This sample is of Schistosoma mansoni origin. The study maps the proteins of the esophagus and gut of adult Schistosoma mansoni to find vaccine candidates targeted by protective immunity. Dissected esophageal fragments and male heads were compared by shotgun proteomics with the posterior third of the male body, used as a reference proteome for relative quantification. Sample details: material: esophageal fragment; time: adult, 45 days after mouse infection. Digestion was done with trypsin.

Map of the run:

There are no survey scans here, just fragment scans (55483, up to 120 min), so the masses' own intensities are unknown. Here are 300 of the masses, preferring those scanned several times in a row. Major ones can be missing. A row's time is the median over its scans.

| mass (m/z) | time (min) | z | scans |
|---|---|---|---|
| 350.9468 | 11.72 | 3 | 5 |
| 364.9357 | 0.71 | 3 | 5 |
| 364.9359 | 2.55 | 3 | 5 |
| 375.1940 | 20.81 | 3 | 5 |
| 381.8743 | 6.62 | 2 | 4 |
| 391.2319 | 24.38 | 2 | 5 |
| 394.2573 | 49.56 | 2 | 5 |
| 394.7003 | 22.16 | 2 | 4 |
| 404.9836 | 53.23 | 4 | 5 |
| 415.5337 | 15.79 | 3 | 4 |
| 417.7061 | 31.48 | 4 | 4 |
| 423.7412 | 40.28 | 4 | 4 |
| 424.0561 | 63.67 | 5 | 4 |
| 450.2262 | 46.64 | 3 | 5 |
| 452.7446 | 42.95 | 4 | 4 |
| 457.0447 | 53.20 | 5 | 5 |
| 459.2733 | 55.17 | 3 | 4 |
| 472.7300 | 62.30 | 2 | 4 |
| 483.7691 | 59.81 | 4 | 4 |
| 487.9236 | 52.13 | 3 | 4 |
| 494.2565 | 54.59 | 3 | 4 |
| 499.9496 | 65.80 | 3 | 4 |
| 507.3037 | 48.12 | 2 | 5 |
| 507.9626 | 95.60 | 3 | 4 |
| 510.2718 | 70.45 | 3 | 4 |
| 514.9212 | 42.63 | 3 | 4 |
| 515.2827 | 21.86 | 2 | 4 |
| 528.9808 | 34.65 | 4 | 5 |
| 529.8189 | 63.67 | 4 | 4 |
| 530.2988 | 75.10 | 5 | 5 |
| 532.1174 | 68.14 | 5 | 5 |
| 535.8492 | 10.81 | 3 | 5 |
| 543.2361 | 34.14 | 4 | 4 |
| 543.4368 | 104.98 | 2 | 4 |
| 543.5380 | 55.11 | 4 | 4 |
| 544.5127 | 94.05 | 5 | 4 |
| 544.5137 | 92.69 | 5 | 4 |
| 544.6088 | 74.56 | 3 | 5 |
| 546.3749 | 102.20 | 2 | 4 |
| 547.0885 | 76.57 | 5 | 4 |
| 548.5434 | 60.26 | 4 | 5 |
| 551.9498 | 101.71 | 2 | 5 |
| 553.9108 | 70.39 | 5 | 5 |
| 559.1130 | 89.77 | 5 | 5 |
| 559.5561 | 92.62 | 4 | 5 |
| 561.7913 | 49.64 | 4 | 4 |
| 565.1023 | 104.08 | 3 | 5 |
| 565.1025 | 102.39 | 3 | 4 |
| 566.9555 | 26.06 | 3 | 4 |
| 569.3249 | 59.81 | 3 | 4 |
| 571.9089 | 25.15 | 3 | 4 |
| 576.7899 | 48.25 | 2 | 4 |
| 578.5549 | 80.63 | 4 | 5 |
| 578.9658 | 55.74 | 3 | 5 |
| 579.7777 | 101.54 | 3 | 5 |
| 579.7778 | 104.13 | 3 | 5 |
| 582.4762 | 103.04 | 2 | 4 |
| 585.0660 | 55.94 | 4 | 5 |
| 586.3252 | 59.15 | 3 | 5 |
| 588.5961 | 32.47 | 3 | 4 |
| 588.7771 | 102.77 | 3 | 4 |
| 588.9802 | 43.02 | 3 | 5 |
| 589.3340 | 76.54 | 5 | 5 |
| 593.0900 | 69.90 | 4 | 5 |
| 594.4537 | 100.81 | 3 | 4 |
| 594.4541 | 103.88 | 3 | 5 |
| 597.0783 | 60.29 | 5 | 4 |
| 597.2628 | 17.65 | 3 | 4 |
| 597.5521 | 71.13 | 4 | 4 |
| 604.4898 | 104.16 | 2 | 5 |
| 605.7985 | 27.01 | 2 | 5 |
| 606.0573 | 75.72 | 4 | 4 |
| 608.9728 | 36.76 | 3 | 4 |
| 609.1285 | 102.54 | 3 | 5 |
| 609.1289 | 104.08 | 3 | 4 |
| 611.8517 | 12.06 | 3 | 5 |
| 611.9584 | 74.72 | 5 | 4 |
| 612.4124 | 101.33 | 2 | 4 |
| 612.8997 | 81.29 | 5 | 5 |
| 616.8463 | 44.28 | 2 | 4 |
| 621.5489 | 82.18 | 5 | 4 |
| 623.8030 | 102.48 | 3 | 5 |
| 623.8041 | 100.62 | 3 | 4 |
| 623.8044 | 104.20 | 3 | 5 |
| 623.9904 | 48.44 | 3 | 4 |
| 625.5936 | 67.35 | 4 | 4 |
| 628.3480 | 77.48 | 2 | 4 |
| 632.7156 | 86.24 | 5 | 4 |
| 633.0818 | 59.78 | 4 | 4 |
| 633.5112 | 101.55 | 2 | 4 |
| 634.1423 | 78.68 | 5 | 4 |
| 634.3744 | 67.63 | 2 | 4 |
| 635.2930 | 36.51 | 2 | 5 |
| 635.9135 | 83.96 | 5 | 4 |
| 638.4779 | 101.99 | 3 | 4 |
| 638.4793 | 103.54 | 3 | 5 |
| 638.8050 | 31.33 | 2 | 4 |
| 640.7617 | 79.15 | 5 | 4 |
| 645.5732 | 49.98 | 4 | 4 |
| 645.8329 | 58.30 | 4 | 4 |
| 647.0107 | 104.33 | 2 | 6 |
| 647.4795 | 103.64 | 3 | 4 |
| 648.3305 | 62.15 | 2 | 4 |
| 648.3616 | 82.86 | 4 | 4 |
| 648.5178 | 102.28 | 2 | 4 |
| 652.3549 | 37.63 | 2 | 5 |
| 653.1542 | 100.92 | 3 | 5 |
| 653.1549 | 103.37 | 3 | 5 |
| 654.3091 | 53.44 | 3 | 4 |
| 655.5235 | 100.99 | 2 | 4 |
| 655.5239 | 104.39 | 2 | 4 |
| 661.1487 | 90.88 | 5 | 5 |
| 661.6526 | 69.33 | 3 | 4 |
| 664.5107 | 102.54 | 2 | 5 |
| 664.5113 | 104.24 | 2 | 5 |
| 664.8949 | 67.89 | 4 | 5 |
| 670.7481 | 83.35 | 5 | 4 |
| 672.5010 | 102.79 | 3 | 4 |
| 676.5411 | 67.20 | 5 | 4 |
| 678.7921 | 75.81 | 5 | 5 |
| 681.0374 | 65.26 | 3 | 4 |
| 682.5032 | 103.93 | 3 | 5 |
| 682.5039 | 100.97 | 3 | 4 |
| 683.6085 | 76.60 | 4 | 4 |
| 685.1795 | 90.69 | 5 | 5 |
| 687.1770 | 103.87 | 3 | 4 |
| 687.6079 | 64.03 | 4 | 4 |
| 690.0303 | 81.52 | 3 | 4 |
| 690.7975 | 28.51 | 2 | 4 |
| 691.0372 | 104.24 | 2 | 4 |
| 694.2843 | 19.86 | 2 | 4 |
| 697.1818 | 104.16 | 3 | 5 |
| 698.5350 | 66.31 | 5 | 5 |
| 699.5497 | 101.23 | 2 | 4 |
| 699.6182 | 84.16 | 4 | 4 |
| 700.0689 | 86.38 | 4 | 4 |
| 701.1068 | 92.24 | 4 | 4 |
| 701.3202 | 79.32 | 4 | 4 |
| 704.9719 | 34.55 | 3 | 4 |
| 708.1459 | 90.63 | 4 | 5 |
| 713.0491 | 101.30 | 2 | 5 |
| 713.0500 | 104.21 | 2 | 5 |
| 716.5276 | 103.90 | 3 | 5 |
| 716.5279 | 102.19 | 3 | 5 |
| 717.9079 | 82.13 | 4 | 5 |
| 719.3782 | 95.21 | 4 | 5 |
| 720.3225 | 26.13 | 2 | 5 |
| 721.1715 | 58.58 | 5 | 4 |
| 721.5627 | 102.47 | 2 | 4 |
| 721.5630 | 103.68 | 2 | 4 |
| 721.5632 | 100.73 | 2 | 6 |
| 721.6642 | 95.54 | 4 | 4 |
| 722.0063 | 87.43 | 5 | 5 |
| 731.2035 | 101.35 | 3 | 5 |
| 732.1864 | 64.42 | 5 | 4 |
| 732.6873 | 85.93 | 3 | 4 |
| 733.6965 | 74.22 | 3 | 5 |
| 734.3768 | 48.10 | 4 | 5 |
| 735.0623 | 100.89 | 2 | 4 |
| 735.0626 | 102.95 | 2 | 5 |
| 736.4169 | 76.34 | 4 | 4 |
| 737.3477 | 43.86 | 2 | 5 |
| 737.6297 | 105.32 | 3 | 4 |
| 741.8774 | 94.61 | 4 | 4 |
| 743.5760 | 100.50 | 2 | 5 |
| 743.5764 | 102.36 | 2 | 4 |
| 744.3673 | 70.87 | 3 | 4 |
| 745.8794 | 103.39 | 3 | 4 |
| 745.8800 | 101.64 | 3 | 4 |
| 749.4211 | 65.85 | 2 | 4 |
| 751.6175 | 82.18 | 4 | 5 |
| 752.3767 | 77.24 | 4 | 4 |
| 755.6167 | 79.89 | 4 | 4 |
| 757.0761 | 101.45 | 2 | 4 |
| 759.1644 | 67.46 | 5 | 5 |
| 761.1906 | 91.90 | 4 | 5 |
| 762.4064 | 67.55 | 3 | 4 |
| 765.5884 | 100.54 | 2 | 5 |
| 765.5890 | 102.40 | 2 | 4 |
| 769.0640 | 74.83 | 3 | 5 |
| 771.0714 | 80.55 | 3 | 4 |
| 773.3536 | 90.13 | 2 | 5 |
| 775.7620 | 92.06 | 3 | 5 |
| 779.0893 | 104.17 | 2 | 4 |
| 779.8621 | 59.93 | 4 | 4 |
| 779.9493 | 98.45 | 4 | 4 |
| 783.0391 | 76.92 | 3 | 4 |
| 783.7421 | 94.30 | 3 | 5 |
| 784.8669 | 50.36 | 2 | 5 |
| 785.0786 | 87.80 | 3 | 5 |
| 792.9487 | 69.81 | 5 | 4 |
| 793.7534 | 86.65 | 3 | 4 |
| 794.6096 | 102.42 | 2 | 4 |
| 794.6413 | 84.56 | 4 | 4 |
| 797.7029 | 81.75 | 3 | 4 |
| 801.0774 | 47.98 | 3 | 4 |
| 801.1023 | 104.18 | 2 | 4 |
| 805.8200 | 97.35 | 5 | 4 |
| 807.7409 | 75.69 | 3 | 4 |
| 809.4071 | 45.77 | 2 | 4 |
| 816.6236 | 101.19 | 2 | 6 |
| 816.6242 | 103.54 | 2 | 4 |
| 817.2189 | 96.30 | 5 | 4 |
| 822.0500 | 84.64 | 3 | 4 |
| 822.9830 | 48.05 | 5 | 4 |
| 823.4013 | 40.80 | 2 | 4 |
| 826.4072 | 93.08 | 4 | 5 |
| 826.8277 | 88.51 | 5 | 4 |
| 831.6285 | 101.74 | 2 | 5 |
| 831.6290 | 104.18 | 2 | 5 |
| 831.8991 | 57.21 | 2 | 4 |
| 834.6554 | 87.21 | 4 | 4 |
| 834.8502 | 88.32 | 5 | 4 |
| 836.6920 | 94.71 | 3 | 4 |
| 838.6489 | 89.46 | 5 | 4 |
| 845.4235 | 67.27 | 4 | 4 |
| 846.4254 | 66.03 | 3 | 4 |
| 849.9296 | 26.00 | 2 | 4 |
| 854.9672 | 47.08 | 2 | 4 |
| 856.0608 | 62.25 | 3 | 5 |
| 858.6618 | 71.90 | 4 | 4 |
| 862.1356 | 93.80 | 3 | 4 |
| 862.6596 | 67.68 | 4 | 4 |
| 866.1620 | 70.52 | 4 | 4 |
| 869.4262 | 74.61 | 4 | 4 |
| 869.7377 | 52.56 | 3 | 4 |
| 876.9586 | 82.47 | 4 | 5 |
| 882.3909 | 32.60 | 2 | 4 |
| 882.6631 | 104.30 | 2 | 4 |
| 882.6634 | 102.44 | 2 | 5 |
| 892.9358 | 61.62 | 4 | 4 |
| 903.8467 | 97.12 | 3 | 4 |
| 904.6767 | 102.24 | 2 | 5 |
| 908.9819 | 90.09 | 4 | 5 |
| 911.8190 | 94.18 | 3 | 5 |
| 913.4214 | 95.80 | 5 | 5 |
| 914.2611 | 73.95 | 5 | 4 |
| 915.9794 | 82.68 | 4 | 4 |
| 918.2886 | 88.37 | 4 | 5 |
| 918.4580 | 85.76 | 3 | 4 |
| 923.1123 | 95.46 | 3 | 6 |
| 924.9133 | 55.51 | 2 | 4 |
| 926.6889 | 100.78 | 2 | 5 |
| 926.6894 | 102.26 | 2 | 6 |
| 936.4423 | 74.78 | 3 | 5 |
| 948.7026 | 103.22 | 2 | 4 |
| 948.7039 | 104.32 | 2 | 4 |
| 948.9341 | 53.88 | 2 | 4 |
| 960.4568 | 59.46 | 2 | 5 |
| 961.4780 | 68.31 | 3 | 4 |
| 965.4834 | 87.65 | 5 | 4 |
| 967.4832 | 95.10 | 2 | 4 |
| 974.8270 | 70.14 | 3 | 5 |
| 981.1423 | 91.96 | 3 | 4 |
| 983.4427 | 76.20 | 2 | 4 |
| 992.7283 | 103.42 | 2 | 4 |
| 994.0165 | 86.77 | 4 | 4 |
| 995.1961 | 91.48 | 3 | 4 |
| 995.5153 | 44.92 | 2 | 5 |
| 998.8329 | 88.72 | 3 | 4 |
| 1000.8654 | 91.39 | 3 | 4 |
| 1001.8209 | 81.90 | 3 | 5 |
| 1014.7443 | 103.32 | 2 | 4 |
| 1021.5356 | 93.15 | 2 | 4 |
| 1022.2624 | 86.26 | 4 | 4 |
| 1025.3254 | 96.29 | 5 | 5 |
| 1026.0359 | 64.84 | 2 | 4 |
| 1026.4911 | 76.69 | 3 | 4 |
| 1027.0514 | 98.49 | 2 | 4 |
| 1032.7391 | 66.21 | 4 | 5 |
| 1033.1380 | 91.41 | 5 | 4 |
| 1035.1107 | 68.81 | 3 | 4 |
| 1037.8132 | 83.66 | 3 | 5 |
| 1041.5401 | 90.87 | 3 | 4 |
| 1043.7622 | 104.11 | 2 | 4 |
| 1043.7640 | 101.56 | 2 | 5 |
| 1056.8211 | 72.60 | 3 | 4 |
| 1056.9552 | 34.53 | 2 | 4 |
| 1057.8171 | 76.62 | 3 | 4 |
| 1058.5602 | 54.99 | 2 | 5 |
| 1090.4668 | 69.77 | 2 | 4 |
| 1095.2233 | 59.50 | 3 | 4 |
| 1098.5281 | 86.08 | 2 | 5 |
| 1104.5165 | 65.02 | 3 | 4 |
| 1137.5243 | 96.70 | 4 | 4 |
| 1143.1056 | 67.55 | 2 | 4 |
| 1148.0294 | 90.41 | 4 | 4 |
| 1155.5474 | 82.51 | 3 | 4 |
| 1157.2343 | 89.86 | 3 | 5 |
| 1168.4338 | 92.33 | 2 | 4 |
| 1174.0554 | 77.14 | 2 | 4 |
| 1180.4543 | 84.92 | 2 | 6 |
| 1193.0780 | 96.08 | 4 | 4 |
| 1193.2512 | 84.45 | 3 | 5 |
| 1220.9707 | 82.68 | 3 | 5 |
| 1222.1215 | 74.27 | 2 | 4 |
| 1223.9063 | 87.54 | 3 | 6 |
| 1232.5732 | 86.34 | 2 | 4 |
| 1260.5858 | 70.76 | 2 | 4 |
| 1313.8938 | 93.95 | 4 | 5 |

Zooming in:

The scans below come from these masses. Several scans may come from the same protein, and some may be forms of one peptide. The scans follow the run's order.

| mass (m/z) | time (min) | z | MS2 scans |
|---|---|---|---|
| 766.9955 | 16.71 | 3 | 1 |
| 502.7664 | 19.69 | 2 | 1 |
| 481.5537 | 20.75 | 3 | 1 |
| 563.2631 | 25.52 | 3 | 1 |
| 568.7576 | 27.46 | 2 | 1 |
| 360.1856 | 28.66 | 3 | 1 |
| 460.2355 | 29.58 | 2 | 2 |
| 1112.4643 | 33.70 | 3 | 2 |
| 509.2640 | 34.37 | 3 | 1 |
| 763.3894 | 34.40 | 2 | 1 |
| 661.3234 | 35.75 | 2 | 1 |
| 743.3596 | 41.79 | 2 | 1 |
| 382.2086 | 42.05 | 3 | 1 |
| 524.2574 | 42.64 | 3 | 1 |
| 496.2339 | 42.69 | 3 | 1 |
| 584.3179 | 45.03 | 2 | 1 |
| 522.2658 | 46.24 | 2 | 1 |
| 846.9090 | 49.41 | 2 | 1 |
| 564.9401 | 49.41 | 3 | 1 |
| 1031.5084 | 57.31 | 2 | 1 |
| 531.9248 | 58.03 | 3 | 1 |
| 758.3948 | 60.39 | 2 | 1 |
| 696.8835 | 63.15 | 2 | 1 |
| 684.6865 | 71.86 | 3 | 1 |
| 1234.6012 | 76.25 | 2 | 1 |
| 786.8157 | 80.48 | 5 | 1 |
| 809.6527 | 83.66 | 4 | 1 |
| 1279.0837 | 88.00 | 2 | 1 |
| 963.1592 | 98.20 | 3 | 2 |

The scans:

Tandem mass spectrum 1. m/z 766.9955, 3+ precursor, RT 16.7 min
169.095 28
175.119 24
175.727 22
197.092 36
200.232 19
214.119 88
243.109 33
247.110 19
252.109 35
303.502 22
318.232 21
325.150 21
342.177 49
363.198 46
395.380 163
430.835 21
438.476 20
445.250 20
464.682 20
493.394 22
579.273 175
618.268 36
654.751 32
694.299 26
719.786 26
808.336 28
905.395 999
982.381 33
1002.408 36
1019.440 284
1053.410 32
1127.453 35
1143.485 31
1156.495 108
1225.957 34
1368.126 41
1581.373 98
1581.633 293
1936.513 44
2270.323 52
Best hit: VNQYDSHNNAHNPNDSETSR
Estimated probability: 0.99
Annotated peaks: 175.119: y1+ | 197.092: b2-NH3+ | 214.119: b2+ | 243.109: internal NQ | 252.109: internal HN | 325.150: b3-NH3+ | 342.177: b3+ | 363.198: y3+ | 579.273: y5+ | 694.299: y6+ | 808.336: y7+ | 905.395: y8+ | 1002.408: y9-NH3+ | 1019.440: y9+ | 1143.485: b10+ | 1156.495: y10+

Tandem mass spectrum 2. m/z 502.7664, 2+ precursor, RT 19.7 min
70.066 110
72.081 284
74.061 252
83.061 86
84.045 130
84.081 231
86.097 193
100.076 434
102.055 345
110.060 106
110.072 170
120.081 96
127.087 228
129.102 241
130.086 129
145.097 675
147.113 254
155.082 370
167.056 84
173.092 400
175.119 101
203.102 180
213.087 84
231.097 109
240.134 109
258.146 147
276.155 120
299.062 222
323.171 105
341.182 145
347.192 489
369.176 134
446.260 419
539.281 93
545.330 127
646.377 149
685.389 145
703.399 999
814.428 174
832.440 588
Best hit: ATEGTVVAEK
Estimated probability: 0.99
Annotated peaks: 72.081: immonium V | 74.061: immonium T | 84.045: immonium E-H2O | 84.081: immonium K-NH3 | 102.055: immonium E | 129.102: y1-H2O+ | 130.086: y1-NH3+ | 145.097: a2+ | 147.113: y1+ | 155.082: b2-H2O+ | 173.092: b2+ | 203.102: internal TE-CO | 213.087: internal TE-H2O | 231.097: internal TE | 258.146: y2-H2O+ | 276.155: y2+ | 347.192: y3+ | 446.260: y4+ | 545.330: y5+ | 646.377: y6+ | 685.389: y7-H2O+ | 703.399: y7+ | 814.428: y8-H2O+ | 832.440: y8+

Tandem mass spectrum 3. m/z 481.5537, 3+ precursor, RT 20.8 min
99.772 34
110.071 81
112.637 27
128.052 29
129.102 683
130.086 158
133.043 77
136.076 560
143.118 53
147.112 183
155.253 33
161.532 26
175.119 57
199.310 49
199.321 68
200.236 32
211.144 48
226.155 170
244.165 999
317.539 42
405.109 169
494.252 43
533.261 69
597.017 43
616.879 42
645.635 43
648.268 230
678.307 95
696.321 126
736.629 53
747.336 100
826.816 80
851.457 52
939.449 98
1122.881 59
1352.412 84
Best hit: TKSDTYVC(cam)EDPK
Estimated probability: 0.90
Annotated peaks: 129.102: y1-H2O+ | 130.086: y1-NH3+ | 133.043: immonium C(cam) | 136.076: immonium Y | 147.112: y1+ | 226.155: y2-H2O+ | 244.165: y2+ | 405.109: internal C(cam)ED | 533.261: b5+ | 648.268: y5+ | 678.307: b6-H2O+ | 696.321: b6+ | 747.336: y6+

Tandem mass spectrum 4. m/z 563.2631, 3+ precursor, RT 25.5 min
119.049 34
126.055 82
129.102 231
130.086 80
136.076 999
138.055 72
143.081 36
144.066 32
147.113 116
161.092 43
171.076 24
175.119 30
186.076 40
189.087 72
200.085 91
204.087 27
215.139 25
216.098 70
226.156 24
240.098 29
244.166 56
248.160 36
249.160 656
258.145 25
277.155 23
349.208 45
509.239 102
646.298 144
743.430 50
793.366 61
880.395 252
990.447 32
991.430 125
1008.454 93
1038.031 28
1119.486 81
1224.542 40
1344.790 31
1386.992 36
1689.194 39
Best hit: YITSSQQSFHC(cam)TTK
Estimated probability: 0.99
Annotated peaks: 129.102: y1-H2O+ | 130.086: y1-NH3+ | 136.076: immonium Y | 147.113: y1+ | 161.092: internal TS-CO | 171.076: internal TS-H2O | 189.087: internal TS | 215.139: internal IT | 216.098: internal SQ | 248.160: y2+ | 249.160: a2+ | 277.155: b2+ | 349.208: y3+ | 509.239: y4+ | 646.298: y5+ | 793.366: y6+ | 880.395: y7+ | 990.447: y8-H2O+ | 991.430: y8-NH3+ | 1008.454: y8+ | 1119.486: y9-NH3+

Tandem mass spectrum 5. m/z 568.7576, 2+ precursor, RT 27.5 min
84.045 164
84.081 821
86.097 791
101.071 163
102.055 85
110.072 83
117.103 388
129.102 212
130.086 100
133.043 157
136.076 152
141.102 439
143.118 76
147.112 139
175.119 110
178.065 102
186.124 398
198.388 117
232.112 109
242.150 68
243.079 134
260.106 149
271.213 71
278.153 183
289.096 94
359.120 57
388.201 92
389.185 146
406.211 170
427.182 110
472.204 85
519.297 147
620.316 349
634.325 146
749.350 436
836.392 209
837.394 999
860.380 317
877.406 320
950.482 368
Best hit: VC(cam)QDDIQMK
Estimated probability: 0.99
Annotated peaks: 84.045: immonium Q-NH3 | 84.081: immonium K-NH3 | 86.097: immonium L/I | 101.071: immonium Q | 129.102: y1-H2O+ | 130.086: y1-NH3+ | 133.043: immonium C(cam) | 147.112: y1+ | 232.112: a2+ | 260.106: b2+ | 278.153: y2+ | 359.120: internal QDD | 388.201: y3-H2O+ | 389.185: y3-NH3+ | 406.211: y3+ | 472.204: internal QDDI | 519.297: y4+ | 634.325: y5+ | 749.350: y6+ | 860.380: y7-NH3+ | 877.406: y7+

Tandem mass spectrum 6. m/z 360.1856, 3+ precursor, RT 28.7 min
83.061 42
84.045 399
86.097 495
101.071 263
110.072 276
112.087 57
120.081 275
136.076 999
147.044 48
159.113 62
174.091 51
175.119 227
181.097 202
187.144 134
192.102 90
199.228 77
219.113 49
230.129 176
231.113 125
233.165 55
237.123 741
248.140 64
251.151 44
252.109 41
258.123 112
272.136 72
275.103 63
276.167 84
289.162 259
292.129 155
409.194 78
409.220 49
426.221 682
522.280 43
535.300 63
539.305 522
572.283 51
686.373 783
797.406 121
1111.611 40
Best hit: TYQFIHNR
Estimated probability: 0.99
Annotated peaks: 84.045: immonium Q-NH3 | 86.097: immonium L/I | 101.071: immonium Q | 110.072: immonium H | 112.087: immonium R-NH3 | 120.081: immonium F | 136.076: immonium Y | 175.119: y1+ | 237.123: a2+ | 251.151: internal IH | 252.109: internal HN | 272.136: y2-NH3+ | 289.162: y2+ | 292.129: internal YQ | 409.194: y3-NH3+ | 426.221: y3+ | 522.280: y4-NH3+ | 539.305: y4+ | 686.373: y5+ | 797.406: y6-NH3+

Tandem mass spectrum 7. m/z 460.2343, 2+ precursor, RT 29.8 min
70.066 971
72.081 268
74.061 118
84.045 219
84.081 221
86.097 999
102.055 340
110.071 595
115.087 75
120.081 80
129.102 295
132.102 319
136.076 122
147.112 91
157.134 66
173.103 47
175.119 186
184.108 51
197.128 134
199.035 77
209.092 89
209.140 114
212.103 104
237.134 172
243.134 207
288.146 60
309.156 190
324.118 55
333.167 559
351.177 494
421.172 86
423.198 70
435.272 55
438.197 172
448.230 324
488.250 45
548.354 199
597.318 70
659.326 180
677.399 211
Best hit: HVNPPNEL
Estimated probability: 0.99
Annotated peaks: 70.066: immonium P | 72.081: immonium V | 84.045: immonium E-H2O | 86.097: immonium L/I | 102.055: immonium E | 110.071: immonium H | 132.102: y1+ | 184.108: internal NP-CO | 209.140: a2+ | 212.103: internal NP | 237.134: b2+ | 243.134: y2-H2O+ | 309.156: internal NPP | 333.167: b3-H2O+ | 351.177: b3+ | 423.198: internal NPPN | 438.197: internal PPNE | 448.230: b4+ | 659.326: b6+

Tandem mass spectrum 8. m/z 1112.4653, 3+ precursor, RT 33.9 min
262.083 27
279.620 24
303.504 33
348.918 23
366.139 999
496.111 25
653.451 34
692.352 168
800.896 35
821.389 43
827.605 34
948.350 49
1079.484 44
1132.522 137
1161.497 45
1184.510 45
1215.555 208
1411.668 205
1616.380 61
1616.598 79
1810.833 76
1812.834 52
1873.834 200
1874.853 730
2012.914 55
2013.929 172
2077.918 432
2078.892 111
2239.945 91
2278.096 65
Best hit: unassigned

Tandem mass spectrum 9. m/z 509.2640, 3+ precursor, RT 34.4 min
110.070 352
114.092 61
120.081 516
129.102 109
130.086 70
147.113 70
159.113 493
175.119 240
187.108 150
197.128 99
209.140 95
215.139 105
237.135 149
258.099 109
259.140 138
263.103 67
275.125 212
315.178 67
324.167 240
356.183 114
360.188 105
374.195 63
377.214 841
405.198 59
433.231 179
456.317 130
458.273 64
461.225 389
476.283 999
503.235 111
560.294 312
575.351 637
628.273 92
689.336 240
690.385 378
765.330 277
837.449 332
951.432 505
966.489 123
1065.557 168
Best hit: SVHHVEFDVVTTR
Estimated probability: 0.99
Annotated peaks: 110.070: immonium H | 120.081: immonium F | 159.113: a2+ | 175.119: y1+ | 187.108: b2+ | 209.140: internal VH-CO | 237.135: internal VH | 259.140: y2-NH3+ | 263.103: internal FD | 275.125: internal HH | 324.167: b3+ | 360.188: y3-NH3+ | 374.195: internal VHH | 377.214: y3+ | 433.231: a4+ | 458.273: y4-H2O+ | 461.225: b4+ | 476.283: y4+ | 503.235: internal HHVE | 560.294: b5+ | 575.351: y5+ | 689.336: b6+ | 690.385: y6+ | 837.449: y7+ | 951.432: b8+ | 966.489: y8+ | 1065.557: y9+

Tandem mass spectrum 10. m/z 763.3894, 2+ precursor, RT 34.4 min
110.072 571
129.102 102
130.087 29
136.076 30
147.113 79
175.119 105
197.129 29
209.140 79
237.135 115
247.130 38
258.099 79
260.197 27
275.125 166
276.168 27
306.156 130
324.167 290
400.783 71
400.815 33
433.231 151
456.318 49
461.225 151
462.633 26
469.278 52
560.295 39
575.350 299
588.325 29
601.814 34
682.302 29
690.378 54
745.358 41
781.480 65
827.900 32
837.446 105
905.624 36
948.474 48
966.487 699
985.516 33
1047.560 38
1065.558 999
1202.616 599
The same neutral mass as scan 9, in a different charge state and at about the same time. The peaks in common include that scan's b4+, b5+, y1+, y5+, y6+, y7+, y8+ and y9+.
Best hit: SVHHVEFDVVTTR
Estimated probability: 0.99
Annotated peaks: 110.072: immonium H | 175.119: y1+ | 209.140: internal VH-CO | 237.135: internal VH | 247.130: internal HH-CO | 275.125: internal HH | 276.168: y2+ | 306.156: b3-H2O+ | 324.167: b3+ | 433.231: a4+ | 461.225: b4+ | 560.295: b5+ | 575.350: y5+ | 601.814: y10++ | 690.378: y6+ | 837.446: y7+ | 948.474: y8-H2O+ | 966.487: y8+ | 1065.558: y9+ | 1202.616: y10+

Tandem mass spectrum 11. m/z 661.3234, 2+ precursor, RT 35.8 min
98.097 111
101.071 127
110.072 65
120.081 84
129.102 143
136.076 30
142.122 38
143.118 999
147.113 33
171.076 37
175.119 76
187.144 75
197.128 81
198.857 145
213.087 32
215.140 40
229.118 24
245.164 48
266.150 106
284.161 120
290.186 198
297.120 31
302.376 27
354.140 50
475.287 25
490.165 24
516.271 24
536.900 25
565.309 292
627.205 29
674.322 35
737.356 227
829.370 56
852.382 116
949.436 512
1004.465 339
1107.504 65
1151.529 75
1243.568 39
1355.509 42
Best hit: LTSAPDGN(deam)GGLYR
Estimated probability: 0.98
Annotated peaks: 136.076: immonium Y | 175.119: y1+ | 187.144: a2+ | 197.128: b2-H2O+ | 215.140: b2+ | 284.161: b3-H2O+ | 565.309: y5+ | 737.356: y7+ | 852.382: y8+ | 949.436: y9+ | 1107.504: y11+

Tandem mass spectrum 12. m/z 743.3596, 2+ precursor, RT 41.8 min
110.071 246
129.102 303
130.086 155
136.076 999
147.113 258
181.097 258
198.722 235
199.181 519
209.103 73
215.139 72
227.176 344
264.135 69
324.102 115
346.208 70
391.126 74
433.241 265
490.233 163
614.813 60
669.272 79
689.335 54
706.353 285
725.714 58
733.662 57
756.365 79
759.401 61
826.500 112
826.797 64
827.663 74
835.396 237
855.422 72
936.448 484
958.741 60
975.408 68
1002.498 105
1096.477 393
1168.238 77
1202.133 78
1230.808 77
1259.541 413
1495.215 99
Best hit: LLYC(cam)TEC(cam)LSAQK
Estimated probability: 0.99
Annotated peaks: 129.102: y1-H2O+ | 130.086: y1-NH3+ | 136.076: immonium Y | 147.113: y1+ | 199.181: a2+ | 227.176: b2+ | 324.102: internal YC(cam) | 346.208: y3+ | 391.126: internal C(cam)TE | 433.241: y4+ | 689.335: y6-NH3+ | 706.353: y6+ | 835.396: y7+ | 936.448: y8+ | 1096.477: y9+ | 1259.541: y10+

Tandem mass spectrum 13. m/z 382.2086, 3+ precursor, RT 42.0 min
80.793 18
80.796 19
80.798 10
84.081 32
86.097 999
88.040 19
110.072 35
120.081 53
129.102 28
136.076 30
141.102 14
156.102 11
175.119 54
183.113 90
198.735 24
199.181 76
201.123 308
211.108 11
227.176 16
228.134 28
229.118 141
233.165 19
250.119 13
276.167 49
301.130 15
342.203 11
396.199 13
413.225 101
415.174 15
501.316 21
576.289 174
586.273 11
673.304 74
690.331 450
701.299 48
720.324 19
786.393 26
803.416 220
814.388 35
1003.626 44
Best hit: LDLLNYHTR
Estimated probability: 0.99
Annotated peaks: 86.097: immonium L/I | 88.040: immonium D | 110.072: immonium H | 136.076: immonium Y | 175.119: y1+ | 199.181: internal LL-CO | 201.123: a2+ | 211.108: b2-H2O+ | 227.176: internal LL | 228.134: internal LN | 229.118: b2+ | 276.167: y2+ | 301.130: internal YH | 342.203: b3+ | 396.199: y3-NH3+ | 413.225: y3+ | 415.174: internal NYH | 576.289: y4+ | 673.304: y5-NH3+ | 690.331: y5+ | 786.393: y6-NH3+ | 803.416: y6+

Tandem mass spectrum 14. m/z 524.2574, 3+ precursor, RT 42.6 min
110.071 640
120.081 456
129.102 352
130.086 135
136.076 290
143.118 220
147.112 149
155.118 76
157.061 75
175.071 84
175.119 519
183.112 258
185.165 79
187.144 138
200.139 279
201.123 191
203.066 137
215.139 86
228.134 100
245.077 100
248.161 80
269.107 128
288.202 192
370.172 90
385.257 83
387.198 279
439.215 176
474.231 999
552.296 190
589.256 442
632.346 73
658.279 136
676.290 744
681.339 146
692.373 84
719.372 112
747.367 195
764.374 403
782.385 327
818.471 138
Best hit: GIMHIETLSDSPDR
Estimated probability: 0.99
Annotated peaks: 110.071: immonium H | 143.118: a2+ | 175.071: internal SD-CO | 175.119: y1+ | 183.112: internal LS-H2O | 187.144: internal TL-CO | 201.123: internal LS | 203.066: internal SD | 215.139: internal TL | 269.107: internal MH | 370.172: y3-NH3+ | 387.198: y3+ | 439.215: b4+ | 474.231: y4+ | 552.296: b5+ | 589.256: y5+ | 658.279: y6-H2O+ | 676.290: y6+ | 681.339: b6+ | 764.374: b7-H2O+ | 782.385: b7+

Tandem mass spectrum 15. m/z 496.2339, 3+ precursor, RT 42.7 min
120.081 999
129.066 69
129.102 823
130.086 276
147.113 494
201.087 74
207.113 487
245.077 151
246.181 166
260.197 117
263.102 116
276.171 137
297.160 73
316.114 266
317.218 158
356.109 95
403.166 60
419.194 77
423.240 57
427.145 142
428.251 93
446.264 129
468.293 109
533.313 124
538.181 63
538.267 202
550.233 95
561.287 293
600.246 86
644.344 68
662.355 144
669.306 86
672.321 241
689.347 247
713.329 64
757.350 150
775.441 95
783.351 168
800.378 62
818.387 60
Best hit: FKFDMEQDEAVK
Estimated probability: 0.99
Annotated peaks: 120.081: immonium F | 129.102: y1-H2O+ | 130.086: y1-NH3+ | 147.113: y1+ | 201.087: internal EA | 245.077: internal DE | 246.181: y2+ | 263.102: internal FD | 276.171: b2+ | 316.114: internal DEA | 317.218: y3+ | 423.240: b3+ | 428.251: y4-H2O+ | 446.264: y4+ | 538.267: b4+ | 561.287: y5+ | 669.306: b5+ | 672.321: y6-NH3+ | 689.347: y6+ | 800.378: y7-H2O+ | 818.387: y7+

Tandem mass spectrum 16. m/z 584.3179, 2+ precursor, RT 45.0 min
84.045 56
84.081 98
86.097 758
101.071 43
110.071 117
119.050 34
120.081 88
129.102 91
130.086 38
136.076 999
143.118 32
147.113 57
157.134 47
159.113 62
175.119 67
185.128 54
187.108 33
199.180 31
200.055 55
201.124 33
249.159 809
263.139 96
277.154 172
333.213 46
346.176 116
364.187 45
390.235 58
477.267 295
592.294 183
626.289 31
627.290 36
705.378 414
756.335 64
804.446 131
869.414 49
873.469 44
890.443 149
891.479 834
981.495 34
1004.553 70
Best hit: YLSVLDSGSVK
Estimated probability: 0.99
Annotated peaks: 84.081: immonium K-NH3 | 86.097: immonium L/I | 129.102: y1-H2O+ | 130.086: y1-NH3+ | 136.076: immonium Y | 147.113: y1+ | 159.113: internal SV-CO | 187.108: internal SV | 201.124: internal LS | 249.159: a2+ | 277.154: b2+ | 333.213: y3+ | 346.176: b3-H2O+ | 364.187: b3+ | 390.235: y4+ | 477.267: y5+ | 592.294: y6+ | 705.378: y7+ | 804.446: y8+ | 873.469: y9-H2O+ | 891.479: y9+

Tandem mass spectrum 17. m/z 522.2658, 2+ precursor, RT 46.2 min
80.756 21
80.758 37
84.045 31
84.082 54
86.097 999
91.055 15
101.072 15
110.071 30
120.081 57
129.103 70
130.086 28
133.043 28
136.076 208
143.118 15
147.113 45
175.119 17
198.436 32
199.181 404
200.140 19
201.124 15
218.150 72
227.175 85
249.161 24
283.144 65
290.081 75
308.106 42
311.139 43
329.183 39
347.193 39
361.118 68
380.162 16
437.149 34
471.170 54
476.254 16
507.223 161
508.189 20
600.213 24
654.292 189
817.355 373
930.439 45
Best hit: LLYFC(cam)EAK
Estimated probability: 0.99
Annotated peaks: 84.045: immonium E-H2O | 84.082: immonium K-NH3 | 86.097: immonium L/I | 120.081: immonium F | 129.103: y1-H2O+ | 130.086: y1-NH3+ | 133.043: immonium C(cam) | 136.076: immonium Y | 147.113: y1+ | 199.181: a2+ | 200.140: y2-H2O+ | 201.124: y2-NH3+ | 218.150: y2+ | 227.175: b2+ | 283.144: internal YF-CO | 290.081: internal C(cam)E | 308.106: internal FC(cam) | 311.139: internal YF | 329.183: y3-H2O+ | 347.193: y3+ | 361.118: internal C(cam)EA | 437.149: internal FC(cam)E | 471.170: internal YFC(cam) | 507.223: y4+ | 508.189: internal FC(cam)EA | 600.213: internal YFC(cam)E | 654.292: y5+ | 817.355: y6+ | 930.439: y7+

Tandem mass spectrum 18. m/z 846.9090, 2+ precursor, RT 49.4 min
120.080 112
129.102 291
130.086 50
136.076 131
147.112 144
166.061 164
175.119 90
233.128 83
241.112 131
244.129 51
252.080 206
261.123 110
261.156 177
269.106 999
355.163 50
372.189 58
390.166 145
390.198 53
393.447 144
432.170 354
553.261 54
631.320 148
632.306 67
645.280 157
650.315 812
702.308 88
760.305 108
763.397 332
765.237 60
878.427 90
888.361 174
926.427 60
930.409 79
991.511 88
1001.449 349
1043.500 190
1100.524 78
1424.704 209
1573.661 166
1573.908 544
Best hit: MHYNGVLDLPYENK
Estimated probability: 0.99
Annotated peaks: 129.102: y1-H2O+ | 130.086: y1-NH3+ | 136.076: immonium Y | 147.112: y1+ | 233.128: internal PY-CO | 241.112: a2+ | 244.129: y2-NH3+ | 261.123: internal PY | 261.156: y2+ | 269.106: b2+ | 372.189: y3-H2O+ | 390.166: internal PYE | 390.198: y3+ | 432.170: b3+ | 553.261: y4+ | 631.320: y11++ | 632.306: y5-H2O+ | 650.315: y5+ | 702.308: b6+ | 763.397: y6+ | 878.427: y7+ | 930.409: b8+ | 991.511: y8+ | 1043.500: b9+ | 1424.704: y12+
Probably co-isolated: SSDSSQVIQDFC(cam)YR (2+, m/z 846.37): 175.119: y1+ | 645.280: y4+ | 760.305: y5+ | 888.361: y6+ | 1001.449: y7+ | 1100.524: y8+

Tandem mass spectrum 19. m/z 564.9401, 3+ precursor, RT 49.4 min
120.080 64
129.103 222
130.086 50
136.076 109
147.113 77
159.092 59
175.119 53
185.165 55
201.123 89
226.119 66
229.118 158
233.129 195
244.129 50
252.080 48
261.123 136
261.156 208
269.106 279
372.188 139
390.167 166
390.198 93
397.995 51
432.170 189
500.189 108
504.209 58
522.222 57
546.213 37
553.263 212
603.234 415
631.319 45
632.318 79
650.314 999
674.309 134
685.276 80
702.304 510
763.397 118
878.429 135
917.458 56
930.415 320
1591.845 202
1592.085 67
The same neutral mass as scan 18, at another charge and at about the same time. The peaks in common include that scan's y1+, y2+, y3+, y4+, y5+, y6+, y7+ and y11++.
Best hit: MHYNGVLDLPYENK
Estimated probability: 0.99
Annotated peaks: 129.103: y1-H2O+ | 130.086: y1-NH3+ | 136.076: immonium Y | 147.113: y1+ | 201.123: internal LD-CO | 229.118: internal LD | 233.129: internal PY-CO | 244.129: y2-NH3+ | 261.123: internal PY | 261.156: y2+ | 269.106: b2+ | 372.188: y3-H2O+ | 390.167: internal PYE | 390.198: y3+ | 432.170: b3+ | 504.209: internal PYEN | 546.213: b4+ | 553.263: y4+ | 603.234: b5+ | 631.319: y11++ | 650.314: y5+ | 674.309: a6+ | 685.276: b6-NH3+ | 702.304: b6+ | 763.397: y6+ | 878.429: y7+ | 930.415: b8+

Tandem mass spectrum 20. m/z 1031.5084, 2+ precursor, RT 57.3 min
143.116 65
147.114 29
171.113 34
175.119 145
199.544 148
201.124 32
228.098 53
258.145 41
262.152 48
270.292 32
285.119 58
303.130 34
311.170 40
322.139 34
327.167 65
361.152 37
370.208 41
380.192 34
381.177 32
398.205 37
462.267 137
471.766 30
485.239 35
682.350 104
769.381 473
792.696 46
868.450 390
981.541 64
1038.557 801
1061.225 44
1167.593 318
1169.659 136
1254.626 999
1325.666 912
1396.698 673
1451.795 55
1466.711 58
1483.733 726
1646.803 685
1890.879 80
Best hit: GISSAYSAASEGIVSGYSLSR
Estimated probability: 0.99
Annotated peaks: 143.116: a2+ | 171.113: b2+ | 175.119: y1+ | 201.124: internal IS | 258.145: b3+ | 262.152: y2+ | 322.139: internal SAY | 327.167: b4-H2O+ | 398.205: b5-H2O+ | 462.267: y4+ | 682.350: y6+ | 769.381: y7+ | 868.450: y8+ | 981.541: y9+ | 1038.557: y10+ | 1167.593: y11+ | 1254.626: y12+ | 1325.666: y13+ | 1396.698: y14+ | 1466.711: y15-NH3+ | 1483.733: y15+ | 1646.803: y16+

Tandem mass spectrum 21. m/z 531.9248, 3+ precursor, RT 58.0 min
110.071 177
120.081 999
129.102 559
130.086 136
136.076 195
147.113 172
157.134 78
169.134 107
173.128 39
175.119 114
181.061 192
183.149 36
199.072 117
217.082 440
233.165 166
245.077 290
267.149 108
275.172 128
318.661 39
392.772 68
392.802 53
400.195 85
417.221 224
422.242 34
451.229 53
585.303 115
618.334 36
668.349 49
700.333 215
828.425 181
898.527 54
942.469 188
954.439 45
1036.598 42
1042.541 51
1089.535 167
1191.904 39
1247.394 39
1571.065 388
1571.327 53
Best hit: DELFFNKDYFGAK
Estimated probability: 0.99
Annotated peaks: 120.081: immonium F | 129.102: y1-H2O+ | 130.086: y1-NH3+ | 136.076: immonium Y | 147.113: y1+ | 217.082: a2+ | 245.077: b2+ | 275.172: y3+ | 422.242: y4+ | 585.303: y5+ | 700.333: y6+ | 828.425: y7+ | 942.469: y8+ | 1089.535: y9+

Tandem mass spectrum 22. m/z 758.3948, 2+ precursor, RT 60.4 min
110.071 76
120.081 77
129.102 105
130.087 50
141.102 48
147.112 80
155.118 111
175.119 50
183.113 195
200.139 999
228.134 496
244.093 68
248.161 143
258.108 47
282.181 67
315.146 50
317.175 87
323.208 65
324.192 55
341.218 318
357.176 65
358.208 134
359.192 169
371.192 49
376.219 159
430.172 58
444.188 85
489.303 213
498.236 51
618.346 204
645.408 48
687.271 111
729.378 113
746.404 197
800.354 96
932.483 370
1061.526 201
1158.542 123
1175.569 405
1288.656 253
Best hit: NLLNEWQEIQTK
Estimated probability: 0.99
Annotated peaks: 129.102: y1-H2O+ | 130.087: y1-NH3+ | 147.112: y1+ | 200.139: a2+ | 228.134: b2+ | 244.093: internal NE | 248.161: y2+ | 258.108: internal QE | 315.146: internal WQ | 323.208: b3-H2O+ | 324.192: b3-NH3+ | 341.218: b3+ | 357.176: internal LNE | 358.208: y3-H2O+ | 359.192: y3-NH3+ | 371.192: internal QEI | 376.219: y3+ | 430.172: internal NEW | 444.188: internal EWQ | 489.303: y4+ | 618.346: y5+ | 729.378: y6-NH3+ | 746.404: y6+ | 932.483: y7+ | 1061.526: y8+ | 1158.542: y9-NH3+ | 1175.569: y9+ | 1288.656: y10+

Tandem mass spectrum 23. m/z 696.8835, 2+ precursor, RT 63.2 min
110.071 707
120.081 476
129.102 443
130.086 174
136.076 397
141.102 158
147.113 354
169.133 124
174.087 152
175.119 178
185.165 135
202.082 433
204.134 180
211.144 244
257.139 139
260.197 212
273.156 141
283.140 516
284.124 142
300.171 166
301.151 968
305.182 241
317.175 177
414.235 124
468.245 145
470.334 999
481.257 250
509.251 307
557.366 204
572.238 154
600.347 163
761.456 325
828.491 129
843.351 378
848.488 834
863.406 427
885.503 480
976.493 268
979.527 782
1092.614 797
Best hit: NSVLMSGFSPLIK
Estimated probability: 0.99
Annotated peaks: 120.081: immonium F | 129.102: y1-H2O+ | 130.086: y1-NH3+ | 147.113: y1+ | 174.087: a2+ | 202.082: b2+ | 211.144: internal PL | 260.197: y2+ | 273.156: a3+ | 283.140: b3-H2O+ | 284.124: b3-NH3+ | 301.151: b3+ | 414.235: b4+ | 470.334: y4+ | 557.366: y5+ | 761.456: y7+ | 848.488: y8+ | 979.527: y9+ | 1092.614: y10+

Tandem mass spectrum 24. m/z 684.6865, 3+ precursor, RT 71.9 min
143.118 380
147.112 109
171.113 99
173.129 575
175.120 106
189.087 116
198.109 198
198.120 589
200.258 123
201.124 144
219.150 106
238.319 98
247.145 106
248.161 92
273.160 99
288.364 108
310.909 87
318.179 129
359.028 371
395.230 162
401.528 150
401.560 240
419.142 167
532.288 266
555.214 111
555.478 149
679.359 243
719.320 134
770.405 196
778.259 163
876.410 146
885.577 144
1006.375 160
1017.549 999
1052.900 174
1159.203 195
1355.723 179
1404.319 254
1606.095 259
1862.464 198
Best hit: GLFVSLSTDDPLQFHFTK
Estimated probability: 0.90
Annotated peaks: 143.118: a2+ | 147.112: y1+ | 171.113: b2+ | 198.120: y3++ | 248.161: y2+ | 318.179: b3+ | 395.230: y3+ | 419.142: internal STDD | 532.288: y4+ | 679.359: y5+ | 1017.549: y8+

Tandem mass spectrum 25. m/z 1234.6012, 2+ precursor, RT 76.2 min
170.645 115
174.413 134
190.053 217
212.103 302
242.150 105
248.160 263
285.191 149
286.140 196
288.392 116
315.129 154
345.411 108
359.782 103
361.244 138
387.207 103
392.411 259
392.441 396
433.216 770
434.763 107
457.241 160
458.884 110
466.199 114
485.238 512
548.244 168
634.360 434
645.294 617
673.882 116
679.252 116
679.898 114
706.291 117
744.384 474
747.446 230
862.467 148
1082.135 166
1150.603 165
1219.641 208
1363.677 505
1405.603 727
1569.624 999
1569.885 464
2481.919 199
Best hit: DGIAAGIFNDMGSGSNVDIC(cam)IITK
Estimated probability: 0.90
Annotated peaks: 242.150: internal GIA | 248.160: y2+ | 286.140: b3+ | 361.244: y3+ | 387.207: internal IC(cam)I | 457.241: a6+ | 485.238: b6+ | 634.360: y5+ | 747.446: y6+ | 862.467: y7+ | 1219.641: y11+ | 1363.677: y13+

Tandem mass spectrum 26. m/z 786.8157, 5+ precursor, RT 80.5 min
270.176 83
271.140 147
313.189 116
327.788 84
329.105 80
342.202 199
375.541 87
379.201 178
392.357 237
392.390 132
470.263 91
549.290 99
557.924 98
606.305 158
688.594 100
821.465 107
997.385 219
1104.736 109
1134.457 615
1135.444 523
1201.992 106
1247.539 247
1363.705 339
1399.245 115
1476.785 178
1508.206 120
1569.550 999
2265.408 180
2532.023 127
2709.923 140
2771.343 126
Best hit: IIKPDKKPVTPLEEEIAQAIIDLQIHDDWSDTMK
Estimated probability: 0.60
Alternatives: other (0.40)
Annotated peaks: 271.140: internal AQA | 313.189: internal IAQ | 342.202: internal IID | 379.201: y3+ | 470.263: internal IDLQ | 997.385: y8+ | 1134.457: y9+ | 1247.539: y10+

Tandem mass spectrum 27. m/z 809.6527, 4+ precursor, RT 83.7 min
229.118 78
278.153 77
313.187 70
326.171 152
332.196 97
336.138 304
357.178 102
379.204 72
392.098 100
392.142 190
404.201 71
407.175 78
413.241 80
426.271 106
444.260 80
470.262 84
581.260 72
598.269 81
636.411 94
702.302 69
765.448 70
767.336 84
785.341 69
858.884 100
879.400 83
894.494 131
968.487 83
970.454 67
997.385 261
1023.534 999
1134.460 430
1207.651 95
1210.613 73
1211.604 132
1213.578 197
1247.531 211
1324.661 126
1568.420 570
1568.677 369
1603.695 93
Best hit: KPVTPLEEEIAQAIIDLQIHDDWSDTMK
Estimated probability: 0.90
Annotated peaks: 229.118: internal ID | 278.153: y2+ | 313.187: internal IAQ | 357.178: internal DLQ | 379.204: y3+ | 413.241: internal AIID | 426.271: b4+ | 470.262: internal IDLQ | 581.260: y5+ | 598.269: internal PLEEE | 636.411: b6+ | 765.448: b7+ | 767.336: y6+ | 858.884: y14++ | 894.494: b8+ | 997.385: y8+ | 1023.534: b9+ | 1134.460: y9+ | 1207.651: b11+ | 1247.531: y10+ | 1603.695: y13+

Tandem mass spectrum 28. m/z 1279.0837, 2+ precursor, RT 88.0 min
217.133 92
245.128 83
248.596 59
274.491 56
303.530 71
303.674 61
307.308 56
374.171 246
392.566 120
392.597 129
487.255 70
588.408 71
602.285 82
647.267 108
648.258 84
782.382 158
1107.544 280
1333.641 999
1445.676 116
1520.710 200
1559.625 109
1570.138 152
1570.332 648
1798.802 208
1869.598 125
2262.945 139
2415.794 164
Best hit: TGDPFEIDYWPEPLDVTMEFR
Estimated probability: 0.60
Alternatives: other (0.40)
Annotated peaks: 374.171: internal PFE | 487.255: internal PFEI | 602.285: internal PFEID | 647.267: b6+ | 782.382: y6+ | 1107.544: y9+ | 1333.641: y11+

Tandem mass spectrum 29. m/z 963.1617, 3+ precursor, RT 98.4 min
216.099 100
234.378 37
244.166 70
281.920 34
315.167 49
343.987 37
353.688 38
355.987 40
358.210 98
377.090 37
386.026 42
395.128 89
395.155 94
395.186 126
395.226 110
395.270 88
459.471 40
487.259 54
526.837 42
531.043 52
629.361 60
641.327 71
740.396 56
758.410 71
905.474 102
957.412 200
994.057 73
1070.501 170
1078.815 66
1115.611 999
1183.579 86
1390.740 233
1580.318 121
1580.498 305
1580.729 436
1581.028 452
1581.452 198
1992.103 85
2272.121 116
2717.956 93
Best hit: GSMKYFQDIITNVFQPLFEATVNPK
Estimated probability: 0.90
Annotated peaks: 216.099: internal TN | 244.166: y2+ | 315.167: internal TNV | 358.210: y3+ | 487.259: internal PLFE | 629.361: y6+ | 740.396: y7-H2O+ | 758.410: y7+ | 905.474: y8+ | 957.412: b8+ | 1070.501: b9+ | 1115.611: y10+ | 1183.579: b10+ | 1390.740: y12+

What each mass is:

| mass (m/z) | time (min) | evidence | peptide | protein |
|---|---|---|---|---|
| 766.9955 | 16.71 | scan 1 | VNQYDSHNNAHNPNDSETSR | UDP-N-acetylglucosamine diphosphorylase (A0A3Q0KF45) |
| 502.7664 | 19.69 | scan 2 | ATEGTVVAEK | Proteasome subunit beta (G4VSW3) |
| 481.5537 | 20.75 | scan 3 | TKSDTYVC(cam)EDPK | AMP deaminase (A0A5K4F3M5) |
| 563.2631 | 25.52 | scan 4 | YITSSQQSFHC(cam)TTK | AMP deaminase (A0A5K4F3M5) |
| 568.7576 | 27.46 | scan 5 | VC(cam)QDDIQMK | UDP-N-acetylglucosamine diphosphorylase (A0A3Q0KF45) |
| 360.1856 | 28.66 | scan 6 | TYQFIHNR | 40S ribosomal protein S7 (G4VDK2) |
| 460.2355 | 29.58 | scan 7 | HVNPPNEL | Conserved plasma membrane protein (A0A5K4F9X3) |
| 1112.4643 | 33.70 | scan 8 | unknown | - |
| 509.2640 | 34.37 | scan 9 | SVHHVEFDVVTTR | Proteasome subunit beta (G4VSW3) |
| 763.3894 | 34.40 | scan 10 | SVHHVEFDVVTTR | Proteasome subunit beta (G4VSW3) |
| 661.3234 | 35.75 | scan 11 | LTSAPDGN(deam)GGLYR | UDP-N-acetylglucosamine diphosphorylase (A0A3Q0KF45) |
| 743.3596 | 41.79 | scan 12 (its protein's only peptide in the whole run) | LLYC(cam)TEC(cam)LSAQK | Vesicle transport protein USE1 (C4QE42) (rests on one peptide) |
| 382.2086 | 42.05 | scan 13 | LDLLNYHTR | UDP-N-acetylglucosamine diphosphorylase (A0A3Q0KF45) |
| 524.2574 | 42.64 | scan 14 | GIMHIETLSDSPDR | AMP deaminase (A0A5K4F3M5) |
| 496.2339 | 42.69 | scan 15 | FKFDMEQDEAVK | Proteasome subunit beta (G4VSW3) |
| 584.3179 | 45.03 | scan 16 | YLSVLDSGSVK | AMP deaminase (A0A5K4F3M5) |
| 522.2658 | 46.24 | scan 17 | LLYFC(cam)EAK | 40S ribosomal protein S7 (G4VDK2) |
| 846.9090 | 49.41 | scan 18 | MHYNGVLDLPYENK | Conserved plasma membrane protein (A0A5K4F9X3) |
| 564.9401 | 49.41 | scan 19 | MHYNGVLDLPYENK | Conserved plasma membrane protein (A0A5K4F9X3) |
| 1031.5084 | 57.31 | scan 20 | GISSAYSAASEGIVSGYSLSR | Mitochondrial import receptor subunit TOM22 homolog (G4VLT9) |
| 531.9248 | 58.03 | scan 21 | DELFFNKDYFGAK | Conserved plasma membrane protein (A0A5K4F9X3) |
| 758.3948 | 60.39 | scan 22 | NLLNEWQEIQTK | alkaline phosphatase (D7R925) |
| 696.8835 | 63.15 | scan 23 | NSVLMSGFSPLIK | AMP deaminase (A0A5K4F3M5) |
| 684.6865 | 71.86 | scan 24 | GLFVSLSTDDPLQFHFTK | AMP deaminase (A0A5K4F3M5) |
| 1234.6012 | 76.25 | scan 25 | DGIAAGIFNDMGSGSNVDIC(cam)IITK | Proteasome subunit beta (G4VSW3) |
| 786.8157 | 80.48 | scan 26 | IIKPDKKPVTPLEEEIAQAIIDLQIHDDWSDTMK (uncertain) | 40S ribosomal protein S7 (G4VDK2), if the peptide is right |
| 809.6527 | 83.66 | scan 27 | KPVTPLEEEIAQAIIDLQIHDDWSDTMK | 40S ribosomal protein S7 (G4VDK2) |
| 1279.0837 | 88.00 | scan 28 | TGDPFEIDYWPEPLDVTMEFR (uncertain) | AMP deaminase (A0A5K4F3M5), if the peptide is right |
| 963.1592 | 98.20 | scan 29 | GSMKYFQDIITNVFQPLFEATVNPK | AMP deaminase (A0A5K4F3M5) |

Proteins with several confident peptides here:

- Scans 1, 5, 11 and 13: 4 peptides of UDP-N-acetylglucosamine diphosphorylase (A0A3Q0KF45). These scans cover residues 213-225, 313-332, 353-361 and 436-444 of its 522 residues.
- Scans 2, 9, 10, 15 and 25: 4 peptides of Proteasome subunit beta (G4VSW3). These scans cover residues 58-67, 180-191, 195-218 and 253-265 of its 281 residues.
- Scans 3, 4, 14, 16, 23, 24 and 29: 7 peptides of AMP deaminase (A0A5K4F3M5). These scans cover residues 263-276, 278-288, 377-390, 514-525, 661-685, 832-849 and 876-888 of its 971 residues. Scan 28 may belong here too.
- Scans 6, 17 and 27: 3 peptides of 40S ribosomal protein S7 (G4VDK2). These scans cover residues 21-56 and 77-84 of its 200 residues. Scan 26 may belong here too.
- Scans 7, 18, 19 and 21: 3 peptides of Conserved plasma membrane protein (A0A5K4F9X3). These scans cover residues 81-93 and 106-127 of its 127 residues.